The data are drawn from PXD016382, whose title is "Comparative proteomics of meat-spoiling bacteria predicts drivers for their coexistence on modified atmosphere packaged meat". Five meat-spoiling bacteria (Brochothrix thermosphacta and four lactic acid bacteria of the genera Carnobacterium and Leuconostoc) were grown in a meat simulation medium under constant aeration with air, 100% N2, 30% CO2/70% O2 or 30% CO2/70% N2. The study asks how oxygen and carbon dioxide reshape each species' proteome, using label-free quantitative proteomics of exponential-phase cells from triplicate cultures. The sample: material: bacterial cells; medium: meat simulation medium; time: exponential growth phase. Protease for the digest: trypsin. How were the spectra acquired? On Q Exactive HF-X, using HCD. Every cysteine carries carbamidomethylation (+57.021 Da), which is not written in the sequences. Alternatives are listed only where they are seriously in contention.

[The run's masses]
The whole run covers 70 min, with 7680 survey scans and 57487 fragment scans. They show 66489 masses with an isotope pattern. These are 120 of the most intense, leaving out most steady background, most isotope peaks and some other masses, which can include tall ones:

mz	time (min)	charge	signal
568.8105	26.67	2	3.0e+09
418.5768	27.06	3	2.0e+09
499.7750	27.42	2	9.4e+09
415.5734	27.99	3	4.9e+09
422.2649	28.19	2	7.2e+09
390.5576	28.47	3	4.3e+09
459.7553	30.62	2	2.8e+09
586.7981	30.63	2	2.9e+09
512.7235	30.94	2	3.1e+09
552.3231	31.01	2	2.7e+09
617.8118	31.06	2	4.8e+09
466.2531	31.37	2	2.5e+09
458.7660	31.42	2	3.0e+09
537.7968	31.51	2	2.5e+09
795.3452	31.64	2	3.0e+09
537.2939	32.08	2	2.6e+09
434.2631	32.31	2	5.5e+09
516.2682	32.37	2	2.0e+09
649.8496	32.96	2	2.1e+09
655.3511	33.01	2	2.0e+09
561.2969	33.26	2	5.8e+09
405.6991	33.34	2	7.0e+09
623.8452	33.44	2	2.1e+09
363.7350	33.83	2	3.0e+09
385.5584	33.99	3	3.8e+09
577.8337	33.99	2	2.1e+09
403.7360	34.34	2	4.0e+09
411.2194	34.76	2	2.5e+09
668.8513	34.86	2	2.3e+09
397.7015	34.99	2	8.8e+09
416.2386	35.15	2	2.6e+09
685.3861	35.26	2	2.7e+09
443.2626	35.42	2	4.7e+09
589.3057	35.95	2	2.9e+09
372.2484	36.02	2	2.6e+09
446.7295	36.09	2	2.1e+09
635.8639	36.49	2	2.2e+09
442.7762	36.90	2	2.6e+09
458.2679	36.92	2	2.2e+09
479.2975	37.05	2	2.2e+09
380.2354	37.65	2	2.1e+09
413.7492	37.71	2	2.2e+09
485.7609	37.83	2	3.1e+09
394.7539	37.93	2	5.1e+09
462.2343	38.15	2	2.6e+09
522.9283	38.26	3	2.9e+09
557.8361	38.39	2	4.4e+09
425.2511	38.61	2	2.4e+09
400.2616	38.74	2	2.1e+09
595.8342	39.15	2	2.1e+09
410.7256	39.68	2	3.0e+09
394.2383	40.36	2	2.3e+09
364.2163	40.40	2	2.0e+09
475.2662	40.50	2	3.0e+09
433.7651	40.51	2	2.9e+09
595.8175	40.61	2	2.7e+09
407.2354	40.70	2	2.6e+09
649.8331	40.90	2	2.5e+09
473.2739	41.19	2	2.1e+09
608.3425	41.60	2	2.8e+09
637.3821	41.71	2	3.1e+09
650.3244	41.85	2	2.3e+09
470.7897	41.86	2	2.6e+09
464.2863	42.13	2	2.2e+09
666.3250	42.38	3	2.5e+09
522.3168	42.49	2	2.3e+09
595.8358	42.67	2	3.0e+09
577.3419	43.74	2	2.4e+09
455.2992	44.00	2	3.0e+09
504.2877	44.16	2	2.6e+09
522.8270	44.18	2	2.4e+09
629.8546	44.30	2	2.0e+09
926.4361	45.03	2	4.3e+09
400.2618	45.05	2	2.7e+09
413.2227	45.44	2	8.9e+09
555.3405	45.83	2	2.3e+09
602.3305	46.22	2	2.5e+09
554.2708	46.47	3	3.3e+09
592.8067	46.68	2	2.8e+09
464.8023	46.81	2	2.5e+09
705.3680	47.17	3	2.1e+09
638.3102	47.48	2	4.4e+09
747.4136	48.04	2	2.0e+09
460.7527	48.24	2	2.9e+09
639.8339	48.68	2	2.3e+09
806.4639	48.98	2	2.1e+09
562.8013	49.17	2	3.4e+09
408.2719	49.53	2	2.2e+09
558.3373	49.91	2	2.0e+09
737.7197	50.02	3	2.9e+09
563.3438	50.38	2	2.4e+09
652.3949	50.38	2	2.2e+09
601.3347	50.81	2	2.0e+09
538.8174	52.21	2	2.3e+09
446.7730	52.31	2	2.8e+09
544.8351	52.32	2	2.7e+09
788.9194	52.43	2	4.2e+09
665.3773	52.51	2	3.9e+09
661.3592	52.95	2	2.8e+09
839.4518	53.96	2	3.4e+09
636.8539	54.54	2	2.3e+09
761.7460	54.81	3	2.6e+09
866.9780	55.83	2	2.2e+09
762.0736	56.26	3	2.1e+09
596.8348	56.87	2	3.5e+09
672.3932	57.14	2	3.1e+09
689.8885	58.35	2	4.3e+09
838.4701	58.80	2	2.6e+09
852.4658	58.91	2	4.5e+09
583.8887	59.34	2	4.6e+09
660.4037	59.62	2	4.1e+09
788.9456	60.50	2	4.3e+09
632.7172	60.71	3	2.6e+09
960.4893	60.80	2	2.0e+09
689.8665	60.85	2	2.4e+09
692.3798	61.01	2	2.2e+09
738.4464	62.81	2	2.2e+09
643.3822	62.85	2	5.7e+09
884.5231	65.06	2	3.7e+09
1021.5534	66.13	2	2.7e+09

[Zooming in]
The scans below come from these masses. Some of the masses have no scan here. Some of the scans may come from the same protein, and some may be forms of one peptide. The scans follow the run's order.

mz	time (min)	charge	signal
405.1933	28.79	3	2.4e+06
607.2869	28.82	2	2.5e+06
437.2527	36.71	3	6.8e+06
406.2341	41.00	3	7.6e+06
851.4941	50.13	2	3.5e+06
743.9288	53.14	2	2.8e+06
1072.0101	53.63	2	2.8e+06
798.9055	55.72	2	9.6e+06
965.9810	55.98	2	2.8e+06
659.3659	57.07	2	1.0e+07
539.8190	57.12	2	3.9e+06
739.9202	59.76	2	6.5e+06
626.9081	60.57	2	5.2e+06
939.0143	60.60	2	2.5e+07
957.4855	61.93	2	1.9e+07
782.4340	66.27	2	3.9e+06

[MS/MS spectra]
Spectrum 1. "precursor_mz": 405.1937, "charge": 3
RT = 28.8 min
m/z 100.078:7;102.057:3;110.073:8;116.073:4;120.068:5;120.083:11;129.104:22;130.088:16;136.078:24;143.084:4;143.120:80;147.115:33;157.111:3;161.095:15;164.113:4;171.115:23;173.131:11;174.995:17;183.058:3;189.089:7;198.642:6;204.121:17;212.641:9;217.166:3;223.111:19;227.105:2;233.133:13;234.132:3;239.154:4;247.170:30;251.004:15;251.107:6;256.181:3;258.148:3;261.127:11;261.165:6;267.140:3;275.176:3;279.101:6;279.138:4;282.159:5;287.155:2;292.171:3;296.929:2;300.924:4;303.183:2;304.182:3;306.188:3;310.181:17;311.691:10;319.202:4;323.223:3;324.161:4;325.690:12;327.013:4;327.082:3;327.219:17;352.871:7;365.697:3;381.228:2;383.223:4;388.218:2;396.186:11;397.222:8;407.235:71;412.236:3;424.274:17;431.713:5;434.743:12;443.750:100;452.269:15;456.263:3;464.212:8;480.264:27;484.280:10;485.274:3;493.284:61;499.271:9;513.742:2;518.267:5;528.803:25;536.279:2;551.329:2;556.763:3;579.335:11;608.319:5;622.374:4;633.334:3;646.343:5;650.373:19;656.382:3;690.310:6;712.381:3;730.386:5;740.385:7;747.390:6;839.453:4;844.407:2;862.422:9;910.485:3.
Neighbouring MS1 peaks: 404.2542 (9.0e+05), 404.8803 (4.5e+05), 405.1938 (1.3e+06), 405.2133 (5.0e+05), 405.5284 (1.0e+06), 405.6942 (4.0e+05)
What each peak is: y1 (147.115) | y2 (275.176) | y3 (412.236) | y4 (499.271) | y5 (646.343) | y6 (747.390) | y7 (862.422) | y7++ (431.713) | y9++ (556.763) | b2 (189.089) | y1-H2O (129.104) | y1-NH3 (130.088) | y2-NH3 (258.148) | y7-H2O (844.407) | a2 (161.095) | a3 (324.161) | immonium H (110.073) | immonium F (120.083) | immonium Y (136.078)
Likeliest peptide: TSYDTFSHQK (prob. 99%)

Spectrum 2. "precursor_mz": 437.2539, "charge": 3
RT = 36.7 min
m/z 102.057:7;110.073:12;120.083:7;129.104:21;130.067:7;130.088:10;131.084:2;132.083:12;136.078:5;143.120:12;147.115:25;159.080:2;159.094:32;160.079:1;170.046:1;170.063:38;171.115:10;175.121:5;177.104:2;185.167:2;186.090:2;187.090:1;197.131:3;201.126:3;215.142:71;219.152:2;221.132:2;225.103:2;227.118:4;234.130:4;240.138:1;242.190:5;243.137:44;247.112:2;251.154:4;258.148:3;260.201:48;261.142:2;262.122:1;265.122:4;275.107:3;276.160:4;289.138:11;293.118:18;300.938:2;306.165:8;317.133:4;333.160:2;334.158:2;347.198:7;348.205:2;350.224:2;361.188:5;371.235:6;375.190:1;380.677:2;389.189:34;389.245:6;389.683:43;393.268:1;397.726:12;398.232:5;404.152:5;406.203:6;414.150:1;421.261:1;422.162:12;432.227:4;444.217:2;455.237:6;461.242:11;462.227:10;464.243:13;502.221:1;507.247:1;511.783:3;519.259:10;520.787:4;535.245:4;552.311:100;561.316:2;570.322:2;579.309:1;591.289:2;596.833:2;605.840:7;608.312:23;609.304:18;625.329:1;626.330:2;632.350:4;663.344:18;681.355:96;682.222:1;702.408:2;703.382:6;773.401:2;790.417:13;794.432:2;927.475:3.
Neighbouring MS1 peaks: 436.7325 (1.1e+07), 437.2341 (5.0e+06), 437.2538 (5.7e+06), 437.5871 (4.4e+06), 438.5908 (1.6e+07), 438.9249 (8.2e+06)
What each peak is: y1 (175.121) | y3 (361.188) | y4 (432.227) | y5 (519.259) | y6 (632.350) | y7 (703.382) | y8 (790.417) | y9 (927.475) | y9++ (464.243) | y10++ (520.787) | y11++ (570.322) | y12++ (605.840) | b2 (171.115) | y9-H2O++ (455.237) | y10-H2O++ (511.783) | y11-H2O++ (561.316) | y12-H2O++ (596.833) | a2 (143.120) | a3 (242.190) | immonium E (102.057) | immonium H (110.073)
Likeliest peptide: VAVLHSALSAGER (prob. 90%)

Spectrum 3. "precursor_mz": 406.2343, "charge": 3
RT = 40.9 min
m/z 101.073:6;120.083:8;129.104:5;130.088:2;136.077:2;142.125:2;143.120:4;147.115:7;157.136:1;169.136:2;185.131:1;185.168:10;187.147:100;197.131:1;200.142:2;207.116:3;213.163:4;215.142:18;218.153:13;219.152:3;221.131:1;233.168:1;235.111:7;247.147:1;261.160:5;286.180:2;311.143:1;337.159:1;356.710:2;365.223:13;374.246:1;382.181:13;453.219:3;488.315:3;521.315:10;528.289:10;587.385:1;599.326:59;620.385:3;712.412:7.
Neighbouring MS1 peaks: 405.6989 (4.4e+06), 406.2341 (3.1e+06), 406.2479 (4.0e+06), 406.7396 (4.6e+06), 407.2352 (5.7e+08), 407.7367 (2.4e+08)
What each peak is: y1 (147.115) | y1-NH3 (130.088) | a2 (221.131) | immonium F (120.083)
Likeliest peptide: TFLLHGVTGSGK (prob. 60%)

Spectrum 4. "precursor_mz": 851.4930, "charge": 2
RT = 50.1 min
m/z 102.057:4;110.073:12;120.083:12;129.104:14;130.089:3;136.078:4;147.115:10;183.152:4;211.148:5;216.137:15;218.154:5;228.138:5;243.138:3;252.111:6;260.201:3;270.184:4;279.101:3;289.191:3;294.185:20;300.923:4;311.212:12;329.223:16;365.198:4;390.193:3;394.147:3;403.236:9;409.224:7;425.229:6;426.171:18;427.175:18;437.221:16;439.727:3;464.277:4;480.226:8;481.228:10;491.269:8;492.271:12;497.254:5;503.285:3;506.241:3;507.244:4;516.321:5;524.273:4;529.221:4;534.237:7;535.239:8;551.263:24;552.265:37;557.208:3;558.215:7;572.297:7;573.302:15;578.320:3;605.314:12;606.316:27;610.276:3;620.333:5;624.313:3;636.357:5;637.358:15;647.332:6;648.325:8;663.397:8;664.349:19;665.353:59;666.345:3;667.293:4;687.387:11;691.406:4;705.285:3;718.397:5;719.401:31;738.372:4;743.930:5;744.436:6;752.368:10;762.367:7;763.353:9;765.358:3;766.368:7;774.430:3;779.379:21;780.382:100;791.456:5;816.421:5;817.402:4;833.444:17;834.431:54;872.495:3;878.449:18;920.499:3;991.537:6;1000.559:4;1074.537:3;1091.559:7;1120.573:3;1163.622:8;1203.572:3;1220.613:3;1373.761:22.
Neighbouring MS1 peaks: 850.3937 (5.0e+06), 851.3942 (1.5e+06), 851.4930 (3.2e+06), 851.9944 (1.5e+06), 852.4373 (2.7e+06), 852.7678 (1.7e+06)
What each peak is: y1 (147.115) | y2 (260.201) | y4 (503.285) | y6 (744.436) | y7 (872.495) | y8 (1000.559) | y9 (1163.622) | y11 (1373.761) | y11++ (687.387) | y12++ (743.930) | b2 (216.137) | b3 (329.223) | y1-H2O (129.104) | y1-NH3 (130.089) | y8-NH3++ (492.271) | b3-H2O (311.212) | immonium E (102.057) | immonium Y (136.078)
Likeliest peptide: SKLPIYQQIQNEIK (prob. 99%)

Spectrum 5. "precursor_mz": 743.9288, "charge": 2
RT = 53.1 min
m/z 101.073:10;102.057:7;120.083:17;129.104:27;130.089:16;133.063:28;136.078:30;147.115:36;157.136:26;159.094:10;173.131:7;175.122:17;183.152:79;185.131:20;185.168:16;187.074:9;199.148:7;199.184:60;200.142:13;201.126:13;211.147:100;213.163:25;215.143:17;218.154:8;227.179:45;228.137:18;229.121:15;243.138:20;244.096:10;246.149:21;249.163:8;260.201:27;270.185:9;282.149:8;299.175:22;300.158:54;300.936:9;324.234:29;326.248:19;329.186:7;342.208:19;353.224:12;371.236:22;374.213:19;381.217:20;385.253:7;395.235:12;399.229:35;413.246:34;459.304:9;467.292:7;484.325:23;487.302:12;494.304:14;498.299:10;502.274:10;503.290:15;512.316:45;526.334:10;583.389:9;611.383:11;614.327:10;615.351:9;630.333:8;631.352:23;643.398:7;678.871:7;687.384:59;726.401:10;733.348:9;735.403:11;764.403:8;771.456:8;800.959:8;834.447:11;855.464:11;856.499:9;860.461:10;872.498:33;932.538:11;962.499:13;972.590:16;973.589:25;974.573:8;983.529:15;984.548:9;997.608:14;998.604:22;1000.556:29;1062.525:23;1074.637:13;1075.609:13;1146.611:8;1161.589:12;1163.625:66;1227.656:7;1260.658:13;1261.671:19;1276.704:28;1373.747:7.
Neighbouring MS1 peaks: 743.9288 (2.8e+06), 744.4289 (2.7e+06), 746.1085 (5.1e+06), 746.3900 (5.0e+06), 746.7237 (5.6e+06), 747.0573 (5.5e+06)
Compared with scan 4, the neutral mass is about 215.13 Da lighter. Recurring here: scan 4's y1, y2, y4, y7, y8, y9, y11 and y11++.
What each peak is: y1 (147.115) | y2 (260.201) | y4 (503.290) | y5 (631.352) | y7 (872.498) | y8 (1000.556) | y9 (1163.625) | y10 (1276.704) | y11 (1373.747) | y11++ (687.384) | b2 (211.147) | b3 (324.234) | b4 (487.302) | b5 (615.351) | b7 (856.499) | b10 (1227.656) | y1-H2O (129.104) | y1-NH3 (130.089) | y3-H2O (371.236) | y5-NH3 (614.327) | y7-NH3 (855.464) | y8-NH3 (983.529) | y9-NH3 (1146.611) | y11-NH3++ (678.871) | b6-NH3 (726.401) | a2 (183.152) | a4 (459.304) | prec-NH3++ (735.403) | internal PIY (374.213) | internal PIYQ (502.274) | internal PIYQQ (630.333) | immonium Q (101.073) | immonium E (102.057) | immonium Y (136.078)
Likeliest peptide: LPIYQQIQNEIK (prob. 99%)
Further peaks fit a co-eluting peptide: IIDAIQTECLLAK [z=2] - y2 (218.154) | b2 (227.179) | b3 (342.208) | b4 (413.246) | b5 (526.334) | y7 (834.447) | y11 (1261.671)

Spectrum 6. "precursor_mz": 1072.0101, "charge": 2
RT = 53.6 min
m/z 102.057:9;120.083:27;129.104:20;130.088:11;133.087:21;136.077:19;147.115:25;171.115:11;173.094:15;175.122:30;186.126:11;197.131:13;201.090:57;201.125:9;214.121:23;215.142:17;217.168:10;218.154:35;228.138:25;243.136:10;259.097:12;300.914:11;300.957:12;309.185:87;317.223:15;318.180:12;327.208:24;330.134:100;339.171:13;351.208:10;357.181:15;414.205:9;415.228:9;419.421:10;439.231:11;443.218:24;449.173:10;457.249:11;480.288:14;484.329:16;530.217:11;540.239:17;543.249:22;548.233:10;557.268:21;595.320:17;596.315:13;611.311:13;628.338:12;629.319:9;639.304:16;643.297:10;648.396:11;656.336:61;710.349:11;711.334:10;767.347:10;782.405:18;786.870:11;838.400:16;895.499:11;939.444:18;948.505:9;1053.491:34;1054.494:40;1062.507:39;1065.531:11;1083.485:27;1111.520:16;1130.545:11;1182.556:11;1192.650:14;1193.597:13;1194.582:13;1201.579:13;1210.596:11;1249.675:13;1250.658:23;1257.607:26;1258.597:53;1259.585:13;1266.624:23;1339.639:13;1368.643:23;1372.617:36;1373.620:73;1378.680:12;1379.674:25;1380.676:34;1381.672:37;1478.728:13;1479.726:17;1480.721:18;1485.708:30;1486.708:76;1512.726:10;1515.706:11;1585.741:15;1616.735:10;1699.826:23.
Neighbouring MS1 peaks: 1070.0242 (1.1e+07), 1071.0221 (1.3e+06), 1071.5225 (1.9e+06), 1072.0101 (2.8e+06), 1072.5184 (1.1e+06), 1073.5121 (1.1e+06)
What each peak is: none
Likeliest peptide: no confident match

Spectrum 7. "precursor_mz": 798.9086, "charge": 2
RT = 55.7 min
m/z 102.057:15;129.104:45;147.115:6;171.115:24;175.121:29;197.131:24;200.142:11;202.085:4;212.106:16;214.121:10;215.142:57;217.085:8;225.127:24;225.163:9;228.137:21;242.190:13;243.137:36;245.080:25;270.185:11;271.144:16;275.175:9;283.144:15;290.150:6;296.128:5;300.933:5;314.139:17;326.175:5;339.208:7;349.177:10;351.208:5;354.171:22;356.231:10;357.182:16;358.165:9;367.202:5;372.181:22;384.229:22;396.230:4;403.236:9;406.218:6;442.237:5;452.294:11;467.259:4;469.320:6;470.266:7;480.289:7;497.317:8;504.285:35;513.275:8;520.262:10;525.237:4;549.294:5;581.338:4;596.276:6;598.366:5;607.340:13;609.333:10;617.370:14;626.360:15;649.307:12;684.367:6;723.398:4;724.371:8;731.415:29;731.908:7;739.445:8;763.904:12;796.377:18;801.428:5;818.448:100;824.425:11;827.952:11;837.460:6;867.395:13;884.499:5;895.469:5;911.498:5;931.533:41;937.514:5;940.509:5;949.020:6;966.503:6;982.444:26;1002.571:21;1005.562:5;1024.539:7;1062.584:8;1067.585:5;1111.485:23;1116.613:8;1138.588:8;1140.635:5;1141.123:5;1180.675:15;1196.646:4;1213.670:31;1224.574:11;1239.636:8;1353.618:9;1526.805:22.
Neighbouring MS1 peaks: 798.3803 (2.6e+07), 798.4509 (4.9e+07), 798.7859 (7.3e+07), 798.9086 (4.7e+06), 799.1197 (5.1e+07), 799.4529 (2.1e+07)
What each peak is: y1 (147.115) | y3 (349.177) | y5 (549.294) | y7 (824.425) | y8 (937.514) | y9 (1024.539) | y10 (1138.588) | y11 (1239.636) | b2 (245.080) | b3 (358.165) | y1-H2O (129.104) | a2 (217.085) | immonium E (102.057)
Likeliest peptide: DELTNSLFQTVSDK (prob. 90%)

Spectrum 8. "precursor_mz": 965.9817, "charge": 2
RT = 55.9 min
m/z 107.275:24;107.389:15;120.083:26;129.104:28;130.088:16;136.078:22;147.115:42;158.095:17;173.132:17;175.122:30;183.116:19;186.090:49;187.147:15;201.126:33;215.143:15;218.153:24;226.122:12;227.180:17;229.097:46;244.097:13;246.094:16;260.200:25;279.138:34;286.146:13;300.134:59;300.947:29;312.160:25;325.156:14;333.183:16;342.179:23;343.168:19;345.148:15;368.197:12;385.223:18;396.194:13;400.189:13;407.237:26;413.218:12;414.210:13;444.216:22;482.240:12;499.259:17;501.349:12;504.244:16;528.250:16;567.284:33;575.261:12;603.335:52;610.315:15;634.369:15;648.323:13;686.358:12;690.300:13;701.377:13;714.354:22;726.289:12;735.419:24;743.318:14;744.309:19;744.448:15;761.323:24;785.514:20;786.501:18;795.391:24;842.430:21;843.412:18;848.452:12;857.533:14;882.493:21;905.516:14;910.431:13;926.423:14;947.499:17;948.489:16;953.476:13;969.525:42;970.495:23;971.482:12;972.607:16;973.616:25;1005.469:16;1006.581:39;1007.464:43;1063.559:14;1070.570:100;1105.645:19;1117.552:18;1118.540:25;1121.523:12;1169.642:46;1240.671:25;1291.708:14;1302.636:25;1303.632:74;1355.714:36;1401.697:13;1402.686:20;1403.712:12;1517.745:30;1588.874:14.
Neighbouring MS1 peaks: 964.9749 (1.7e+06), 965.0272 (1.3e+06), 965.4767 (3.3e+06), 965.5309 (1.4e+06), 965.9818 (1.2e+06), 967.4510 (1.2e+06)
What each peak is: y1 (147.115) | y2 (260.200) | y3 (407.237) | y5 (634.369) | y6 (735.419) | y7 (882.493) | y8 (969.525) | y9 (1070.570) | y10 (1169.642) | y11 (1240.671) | y12 (1355.714) | b2 (201.126) | b4 (444.216) | b5 (575.261) | b7 (761.323) | y1-H2O (129.104) | y1-NH3 (130.088) | y10-CH4SO (1105.645) | y12-CH4SO (1291.708) | b2-H2O (183.116) | b3-H2O (312.160) | b7-H2O (743.318) | a2 (173.132) | internal DAV (286.146) | internal TEN (345.148) | immonium F (120.083)
Likeliest peptide: VTENMDAVTSFTNLM(+15.99)LK via the M+1 peak (prob. 99%)

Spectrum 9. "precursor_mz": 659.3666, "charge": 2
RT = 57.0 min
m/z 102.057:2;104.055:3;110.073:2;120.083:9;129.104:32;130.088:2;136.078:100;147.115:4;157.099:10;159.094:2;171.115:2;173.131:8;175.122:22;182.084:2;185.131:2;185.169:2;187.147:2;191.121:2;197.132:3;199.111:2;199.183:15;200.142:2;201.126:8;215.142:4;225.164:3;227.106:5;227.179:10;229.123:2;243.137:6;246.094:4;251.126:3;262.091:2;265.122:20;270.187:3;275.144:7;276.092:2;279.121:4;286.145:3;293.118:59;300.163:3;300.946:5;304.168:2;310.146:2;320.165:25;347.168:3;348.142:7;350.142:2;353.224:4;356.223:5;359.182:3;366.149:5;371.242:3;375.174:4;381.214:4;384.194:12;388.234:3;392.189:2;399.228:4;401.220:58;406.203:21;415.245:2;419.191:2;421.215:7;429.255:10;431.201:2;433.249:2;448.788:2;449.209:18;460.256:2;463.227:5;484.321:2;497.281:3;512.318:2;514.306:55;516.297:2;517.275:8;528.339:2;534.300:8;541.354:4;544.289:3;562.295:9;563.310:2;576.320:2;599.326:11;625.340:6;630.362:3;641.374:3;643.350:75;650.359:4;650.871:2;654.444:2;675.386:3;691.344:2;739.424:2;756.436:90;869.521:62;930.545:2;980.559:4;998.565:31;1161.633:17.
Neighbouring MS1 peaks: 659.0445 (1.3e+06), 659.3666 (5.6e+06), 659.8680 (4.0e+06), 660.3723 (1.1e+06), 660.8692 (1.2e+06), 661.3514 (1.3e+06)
What each peak is: y1 (175.122) | y2 (304.168) | y3 (401.220) | y4 (514.306) | y5 (643.350) | y6 (756.436) | y7 (869.521) | y8 (998.565) | y9 (1161.633) | b2 (157.099) | b3 (320.165) | b4 (449.209) | b5 (562.295) | b6 (675.386) | y3-NH3 (384.194) | y4-NH3 (497.281) | y5-H2O (625.340) | y8-H2O (980.559) | b4-H2O (431.201) | b5-H2O (544.289) | a2 (129.104) | a4 (421.215) | a5 (534.300) | prec-H2O++ (650.359) | internal PE-CO (199.111) | internal LL-CO (199.183) | internal EL-CO (215.142) | internal PE (227.106) | internal LL (227.179) | internal EL (243.137) | internal YE-CO (265.122) | internal YE (293.118) | internal ELL (356.223) | internal VYE (392.189) | internal YEL (406.203) | immonium E (102.057) | immonium Y (136.078)
Likeliest peptide: GVYELLELPER (prob. 99%)

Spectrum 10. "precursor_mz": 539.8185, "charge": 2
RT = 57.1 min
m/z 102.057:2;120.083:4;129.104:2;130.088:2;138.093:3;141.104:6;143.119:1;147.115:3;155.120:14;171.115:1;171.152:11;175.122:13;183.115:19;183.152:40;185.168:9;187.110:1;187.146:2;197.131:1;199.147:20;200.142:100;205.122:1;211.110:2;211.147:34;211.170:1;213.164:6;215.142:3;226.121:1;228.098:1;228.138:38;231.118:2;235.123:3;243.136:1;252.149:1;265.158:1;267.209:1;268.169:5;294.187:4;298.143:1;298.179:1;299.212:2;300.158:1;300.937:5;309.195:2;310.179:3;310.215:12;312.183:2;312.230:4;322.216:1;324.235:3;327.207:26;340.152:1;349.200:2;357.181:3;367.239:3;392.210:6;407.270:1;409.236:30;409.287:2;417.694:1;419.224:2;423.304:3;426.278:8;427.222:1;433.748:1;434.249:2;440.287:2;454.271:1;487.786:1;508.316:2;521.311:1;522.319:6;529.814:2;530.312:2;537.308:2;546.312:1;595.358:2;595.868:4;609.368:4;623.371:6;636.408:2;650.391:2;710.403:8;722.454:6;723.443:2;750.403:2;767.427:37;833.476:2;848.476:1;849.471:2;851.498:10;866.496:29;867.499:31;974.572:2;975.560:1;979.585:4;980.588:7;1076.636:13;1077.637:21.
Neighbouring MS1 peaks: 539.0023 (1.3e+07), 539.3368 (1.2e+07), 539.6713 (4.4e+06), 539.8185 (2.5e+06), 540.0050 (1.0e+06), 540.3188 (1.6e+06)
What each peak is: y1 (147.115) | y2 (294.187) | y3 (407.270) | y4 (508.316) | y5 (609.368) | y6 (722.454) | y7 (851.498) | b2 (228.138) | b3 (357.181) | y1-H2O (129.104) | y1-NH3 (130.088) | b2-NH3 (211.110) | b3-NH3 (340.152) | a2 (200.142) | immonium E (102.057) | immonium F (120.083)
Likeliest peptide: NLEITTLFK (prob. 99%)
Further peaks fit a co-eluting peptide: NLVVLPIVGSTIPHR [z=3] - y1 (175.122) | y2 (312.183) | b3 (327.207) | y3 (409.236) | b4 (426.278) | y4 (522.319) | y5 (623.371) | y6 (710.403) | y7 (767.427) | y8 (866.496) | y9 (979.585) | y10 (1076.636)

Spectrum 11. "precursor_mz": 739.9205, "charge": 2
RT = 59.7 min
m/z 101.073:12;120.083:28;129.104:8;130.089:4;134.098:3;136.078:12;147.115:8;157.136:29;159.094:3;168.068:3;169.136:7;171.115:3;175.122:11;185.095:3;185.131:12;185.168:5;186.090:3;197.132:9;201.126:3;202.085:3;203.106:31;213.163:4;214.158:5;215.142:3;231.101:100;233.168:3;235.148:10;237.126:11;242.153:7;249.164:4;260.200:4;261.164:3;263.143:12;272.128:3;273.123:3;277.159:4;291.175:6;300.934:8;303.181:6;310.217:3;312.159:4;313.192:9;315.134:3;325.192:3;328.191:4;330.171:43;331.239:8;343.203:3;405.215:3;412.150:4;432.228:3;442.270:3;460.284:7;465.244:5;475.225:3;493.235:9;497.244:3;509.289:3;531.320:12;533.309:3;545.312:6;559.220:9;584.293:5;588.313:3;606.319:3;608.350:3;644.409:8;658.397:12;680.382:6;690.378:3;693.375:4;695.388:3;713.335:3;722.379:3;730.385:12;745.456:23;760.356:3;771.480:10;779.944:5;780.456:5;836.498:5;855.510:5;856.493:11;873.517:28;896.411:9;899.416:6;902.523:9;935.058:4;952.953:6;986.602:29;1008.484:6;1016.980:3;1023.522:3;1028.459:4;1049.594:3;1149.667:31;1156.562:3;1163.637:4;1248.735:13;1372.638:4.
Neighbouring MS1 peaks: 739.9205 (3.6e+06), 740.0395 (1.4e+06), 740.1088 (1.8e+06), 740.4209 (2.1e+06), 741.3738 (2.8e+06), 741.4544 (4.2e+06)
What each peak is: y1 (147.115) | y2 (260.200) | y3 (331.239) | y4 (460.284) | y5 (531.320) | y6 (644.409) | y7 (745.456) | y8 (873.517) | y9 (986.602) | y10 (1149.667) | y11 (1248.735) | b2 (231.101) | b3 (330.171) | b4 (493.235) | b5 (606.319) | y1-H2O (129.104) | y1-NH3 (130.089) | y4-H2O (442.270) | y8-H2O (855.510) | y8-NH3 (856.493) | y12-H2O++ (680.382) | b3-H2O (312.159) | b4-H2O (475.225) | b5-H2O (588.313) | a2 (203.106) | a4 (465.244) | internal TI-H2O (197.132) | internal LQ-CO (214.158) | internal TI (215.142) | internal VY-CO (235.148) | internal LQ (242.153) | internal YL-CO (249.164) | internal VY (263.143) | internal AEA (272.128) | internal YL (277.159) | internal LQT-H2O (325.192) | internal LQT (343.203) | immonium Q (101.073) | immonium Y (136.078)
Likeliest peptide: TEVYLQTIAEALK (prob. 99%)
Further peaks fit a co-eluting peptide: AIQLSNAFTDKEWEFFDR [z=3] - y1 (175.122) | b2 (185.131) | b3 (313.192) | y4 (584.293) | y5 (713.335) | y6 (899.416) | y7 (1028.459) | y8 (1156.562) | y10 (1372.638)

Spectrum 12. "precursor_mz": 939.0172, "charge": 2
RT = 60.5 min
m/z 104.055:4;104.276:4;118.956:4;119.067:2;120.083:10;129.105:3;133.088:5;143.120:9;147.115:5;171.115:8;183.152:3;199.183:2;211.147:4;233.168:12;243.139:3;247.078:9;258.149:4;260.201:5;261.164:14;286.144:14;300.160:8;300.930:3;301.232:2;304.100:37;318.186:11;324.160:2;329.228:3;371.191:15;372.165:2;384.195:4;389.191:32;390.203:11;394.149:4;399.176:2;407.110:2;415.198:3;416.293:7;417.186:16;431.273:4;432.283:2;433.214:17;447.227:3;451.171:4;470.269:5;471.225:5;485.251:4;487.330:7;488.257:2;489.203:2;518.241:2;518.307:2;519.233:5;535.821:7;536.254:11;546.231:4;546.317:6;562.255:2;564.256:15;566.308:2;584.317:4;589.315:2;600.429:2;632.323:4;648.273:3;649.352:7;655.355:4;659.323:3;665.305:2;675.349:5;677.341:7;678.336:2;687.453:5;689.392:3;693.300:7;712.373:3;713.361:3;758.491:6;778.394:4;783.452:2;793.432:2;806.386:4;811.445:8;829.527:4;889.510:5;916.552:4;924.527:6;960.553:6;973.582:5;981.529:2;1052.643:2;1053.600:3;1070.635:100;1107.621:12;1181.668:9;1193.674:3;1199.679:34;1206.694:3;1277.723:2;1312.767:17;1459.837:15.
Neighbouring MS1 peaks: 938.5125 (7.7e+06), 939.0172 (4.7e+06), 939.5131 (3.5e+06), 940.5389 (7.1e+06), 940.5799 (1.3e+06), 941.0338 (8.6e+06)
What each peak is: none
Likeliest peptide: unknown

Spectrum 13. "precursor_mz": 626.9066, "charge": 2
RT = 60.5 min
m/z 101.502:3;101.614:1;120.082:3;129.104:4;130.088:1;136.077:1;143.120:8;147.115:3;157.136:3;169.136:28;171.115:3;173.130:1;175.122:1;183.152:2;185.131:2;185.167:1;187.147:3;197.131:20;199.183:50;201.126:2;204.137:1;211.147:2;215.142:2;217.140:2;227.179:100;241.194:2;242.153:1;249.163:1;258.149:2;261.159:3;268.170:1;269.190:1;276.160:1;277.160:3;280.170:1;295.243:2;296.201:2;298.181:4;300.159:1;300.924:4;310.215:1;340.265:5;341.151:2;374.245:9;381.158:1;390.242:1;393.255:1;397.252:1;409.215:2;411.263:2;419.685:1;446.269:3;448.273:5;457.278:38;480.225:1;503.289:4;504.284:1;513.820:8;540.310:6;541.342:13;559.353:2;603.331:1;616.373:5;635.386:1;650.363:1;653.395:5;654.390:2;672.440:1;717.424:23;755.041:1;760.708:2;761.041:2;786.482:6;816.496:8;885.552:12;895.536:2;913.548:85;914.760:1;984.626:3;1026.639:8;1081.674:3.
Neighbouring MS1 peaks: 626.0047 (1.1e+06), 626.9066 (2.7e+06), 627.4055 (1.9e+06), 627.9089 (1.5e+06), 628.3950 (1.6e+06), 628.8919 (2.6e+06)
What each peak is: y1 (147.115) | y2 (204.137) | y3 (261.159) | y4 (374.245) | y5 (503.289) | y6 (616.373) | y7 (717.424) | y8 (816.496) | y9 (913.548) | y9++ (457.278) | y10 (1026.639) | y10++ (513.820) | b2 (227.179) | b3 (340.265) | y1-H2O (129.104) | y1-NH3 (130.088) | y9-H2O (895.536) | y9-H2O++ (448.273) | a2 (199.183) | internal PV-CO (169.136) | internal VT-CO (173.130) | internal IP-CO (183.152) | internal TL-CO (187.147) | internal PV (197.131) | internal VT (201.126) | internal IP (211.147) | internal TL (215.142) | internal PVT-H2O (280.170) | internal PVT (298.181) | internal ELG (300.159) | internal IPV (310.215) | internal IPVT (411.263) | internal PVTLE (540.310) | internal PVTLEL (653.395)
Likeliest peptide: LLIPVTLELGGK (prob. 99%)
Further peaks fit a co-eluting peptide: GLPVVNLLGIEK [z=2] - b2 (171.115) | b3 (268.170) | y2 (276.160) | y4 (446.269) | y5 (559.353) | y6 (672.440) | y7 (786.482) | y8 (885.552) | y9 (984.626) | y10 (1081.674)

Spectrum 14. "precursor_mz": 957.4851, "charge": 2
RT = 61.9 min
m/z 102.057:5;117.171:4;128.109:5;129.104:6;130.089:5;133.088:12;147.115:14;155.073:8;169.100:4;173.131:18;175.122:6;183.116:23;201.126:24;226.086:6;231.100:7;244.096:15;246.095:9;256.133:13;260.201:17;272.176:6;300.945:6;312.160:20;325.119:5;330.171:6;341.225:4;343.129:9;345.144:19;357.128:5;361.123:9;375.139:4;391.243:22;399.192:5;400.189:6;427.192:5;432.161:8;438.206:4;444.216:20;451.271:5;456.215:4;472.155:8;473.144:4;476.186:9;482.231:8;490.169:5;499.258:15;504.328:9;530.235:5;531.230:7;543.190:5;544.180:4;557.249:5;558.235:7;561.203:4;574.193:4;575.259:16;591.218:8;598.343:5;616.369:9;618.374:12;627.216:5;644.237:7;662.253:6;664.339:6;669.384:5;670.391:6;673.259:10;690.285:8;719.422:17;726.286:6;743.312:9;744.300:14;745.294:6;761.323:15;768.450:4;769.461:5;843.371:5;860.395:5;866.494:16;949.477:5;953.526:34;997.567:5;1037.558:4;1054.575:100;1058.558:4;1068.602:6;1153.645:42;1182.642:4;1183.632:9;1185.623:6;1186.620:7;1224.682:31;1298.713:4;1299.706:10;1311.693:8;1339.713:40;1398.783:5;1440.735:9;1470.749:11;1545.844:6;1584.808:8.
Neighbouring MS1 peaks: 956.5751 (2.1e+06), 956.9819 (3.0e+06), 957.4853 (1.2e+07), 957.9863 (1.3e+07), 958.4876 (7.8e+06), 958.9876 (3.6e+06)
What each peak is: y1 (147.115) | y2 (260.201) | y3 (391.243) | y4 (504.328) | y5 (618.374) | y6 (719.422) | y7 (866.494) | y8 (953.526) | y9 (1054.575) | y10 (1153.645) | y11 (1224.682) | y12 (1339.713) | y13 (1470.749) | y14 (1584.808) | b2 (201.126) | b3 (330.171) | b4 (444.216) | b5 (575.259) | b6 (690.285) | b7 (761.323) | b8 (860.395) | y1-H2O (129.104) | y1-NH3 (130.089) | y9-NH3 (1037.558) | b2-H2O (183.116) | b3-H2O (312.160) | b4-NH3 (427.192) | b5-H2O (557.249) | b5-NH3 (558.235) | b6-NH3 (673.259) | b7-H2O (743.312) | b7-NH3 (744.300) | b8-NH3 (843.371) | a2 (173.131) | internal EN-H2O (226.086) | internal TE (231.100) | internal EN (244.096) | internal NM (246.095) | internal TEN (345.144) | internal ENM-H2O (357.128) | internal NMD (361.123) | internal ENM (375.139) | internal NMDA (432.161) | internal TENM (476.186) | internal ENMD (490.169) | immonium E (102.057)
Likeliest peptide: VTENMDAVTSFTNLMLK (prob. 99%)

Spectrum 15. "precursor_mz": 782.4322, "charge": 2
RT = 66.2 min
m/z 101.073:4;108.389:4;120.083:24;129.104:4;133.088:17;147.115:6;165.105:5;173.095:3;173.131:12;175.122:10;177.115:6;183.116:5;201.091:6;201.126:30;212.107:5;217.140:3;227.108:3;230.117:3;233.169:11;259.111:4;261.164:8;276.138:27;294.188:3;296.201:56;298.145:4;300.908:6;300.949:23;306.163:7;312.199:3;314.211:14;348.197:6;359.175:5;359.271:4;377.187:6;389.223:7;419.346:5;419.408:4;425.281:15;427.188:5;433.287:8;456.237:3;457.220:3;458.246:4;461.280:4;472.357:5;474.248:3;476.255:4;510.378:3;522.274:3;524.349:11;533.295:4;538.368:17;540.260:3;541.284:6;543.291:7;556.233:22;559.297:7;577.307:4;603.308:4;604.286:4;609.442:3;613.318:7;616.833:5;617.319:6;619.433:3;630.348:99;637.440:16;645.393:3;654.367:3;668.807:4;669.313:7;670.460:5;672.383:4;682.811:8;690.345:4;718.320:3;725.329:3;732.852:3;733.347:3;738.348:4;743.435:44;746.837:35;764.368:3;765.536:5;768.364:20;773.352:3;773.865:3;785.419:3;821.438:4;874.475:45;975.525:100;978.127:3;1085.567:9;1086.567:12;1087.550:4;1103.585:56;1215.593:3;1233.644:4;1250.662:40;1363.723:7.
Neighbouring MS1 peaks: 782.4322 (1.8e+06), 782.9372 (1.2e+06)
What each peak is: y1 (175.122) | y2 (306.163) | y4 (533.295) | y5 (630.348) | y6 (743.435) | y7 (874.475) | y8 (975.525) | y9 (1103.585) | y10 (1250.662) | b2 (201.126) | b3 (314.211) | b4 (461.280) | b7 (821.438) | y5-NH3 (613.318) | y9-H2O (1085.567) | y9-NH3 (1086.567) | y9-H2O++ (543.291) | y10-NH3++ (617.319) | b2-H2O (183.116) | b3-H2O (296.201) | b6-H2O (672.383) | a2 (173.131) | a4 (433.287) | internal PN (212.107) | internal QT (230.117) | internal IF-CO (233.169) | internal IF (261.164) | internal FQ (276.138) | internal SIF (348.197) | internal FQT-H2O (359.175) | internal FQT (377.187) | internal IFQ (389.223) | internal MLPN (456.237) | internal QTML (474.248) | internal SIFQ (476.255) | immonium Q (101.073) | immonium F (120.083)
Likeliest peptide: ISIFQTMLPNLMR (prob. 99%)

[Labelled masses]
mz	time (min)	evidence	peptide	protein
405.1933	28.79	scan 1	TSYDTFSHQK	Aldehyde dehydrogenase (A0A2X0QFS3)
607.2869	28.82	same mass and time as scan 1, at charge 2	TSYDTFSHQK	Aldehyde dehydrogenase (A0A2X0QFS3)
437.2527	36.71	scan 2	VAVLHSALSAGER	priA
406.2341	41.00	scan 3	TFLLHGVTGSGK (uncertain)	priA, if the peptide is right
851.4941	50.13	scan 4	SKLPIYQQIQNEIK	GntR family transcriptional regulator (A0A1D2KX73)
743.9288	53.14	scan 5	LPIYQQIQNEIK	GntR family transcriptional regulator (A0A1D2KX73)
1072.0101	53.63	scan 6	not assigned	-
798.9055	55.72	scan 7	DELTNSLFQTVSDK	GntR family transcriptional regulator (A0A1D2KX73)
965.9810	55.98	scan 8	VTENMDAVTSFTNLM(+15.99)LK via the M+1 peak	GntR family transcriptional regulator (A0A1D2KX73)
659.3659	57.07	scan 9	GVYELLELPER	priA
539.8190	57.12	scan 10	NLEITTLFK	Aldehyde dehydrogenase (A0A2X0QFS3)
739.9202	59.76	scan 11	TEVYLQTIAEALK	priA
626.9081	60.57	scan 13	LLIPVTLELGGK	Aldehyde dehydrogenase (A0A2X0QFS3)
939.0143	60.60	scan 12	not assigned	-
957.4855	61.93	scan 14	VTENMDAVTSFTNLMLK	GntR family transcriptional regulator (A0A1D2KX73)
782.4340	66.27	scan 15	ISIFQTMLPNLMR	priA

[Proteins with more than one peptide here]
- Scans 1, 10 and 13: 3 peptides of Aldehyde dehydrogenase (BTBSAS_60093, A0A2X0QFS3). These scans cover residues 3-11, 205-216 and 421-430 of its 460 residues.
- Scans 2, 9, 11 and 15: 4 peptides of Replication restart protein PriA (priA, A0A1D2LDI7). These scans cover residues 99-111, 300-312, 342-354 and 439-449 of its 802 residues. Scan 3 may belong here too.
- Scans 4, 5, 7, 8 and 14: 4 peptides of GntR family transcriptional regulator (BTBSAS_10168, A0A1D2KX73). These scans cover residues 6-19, 78-94 and 159-172 of its 241 residues.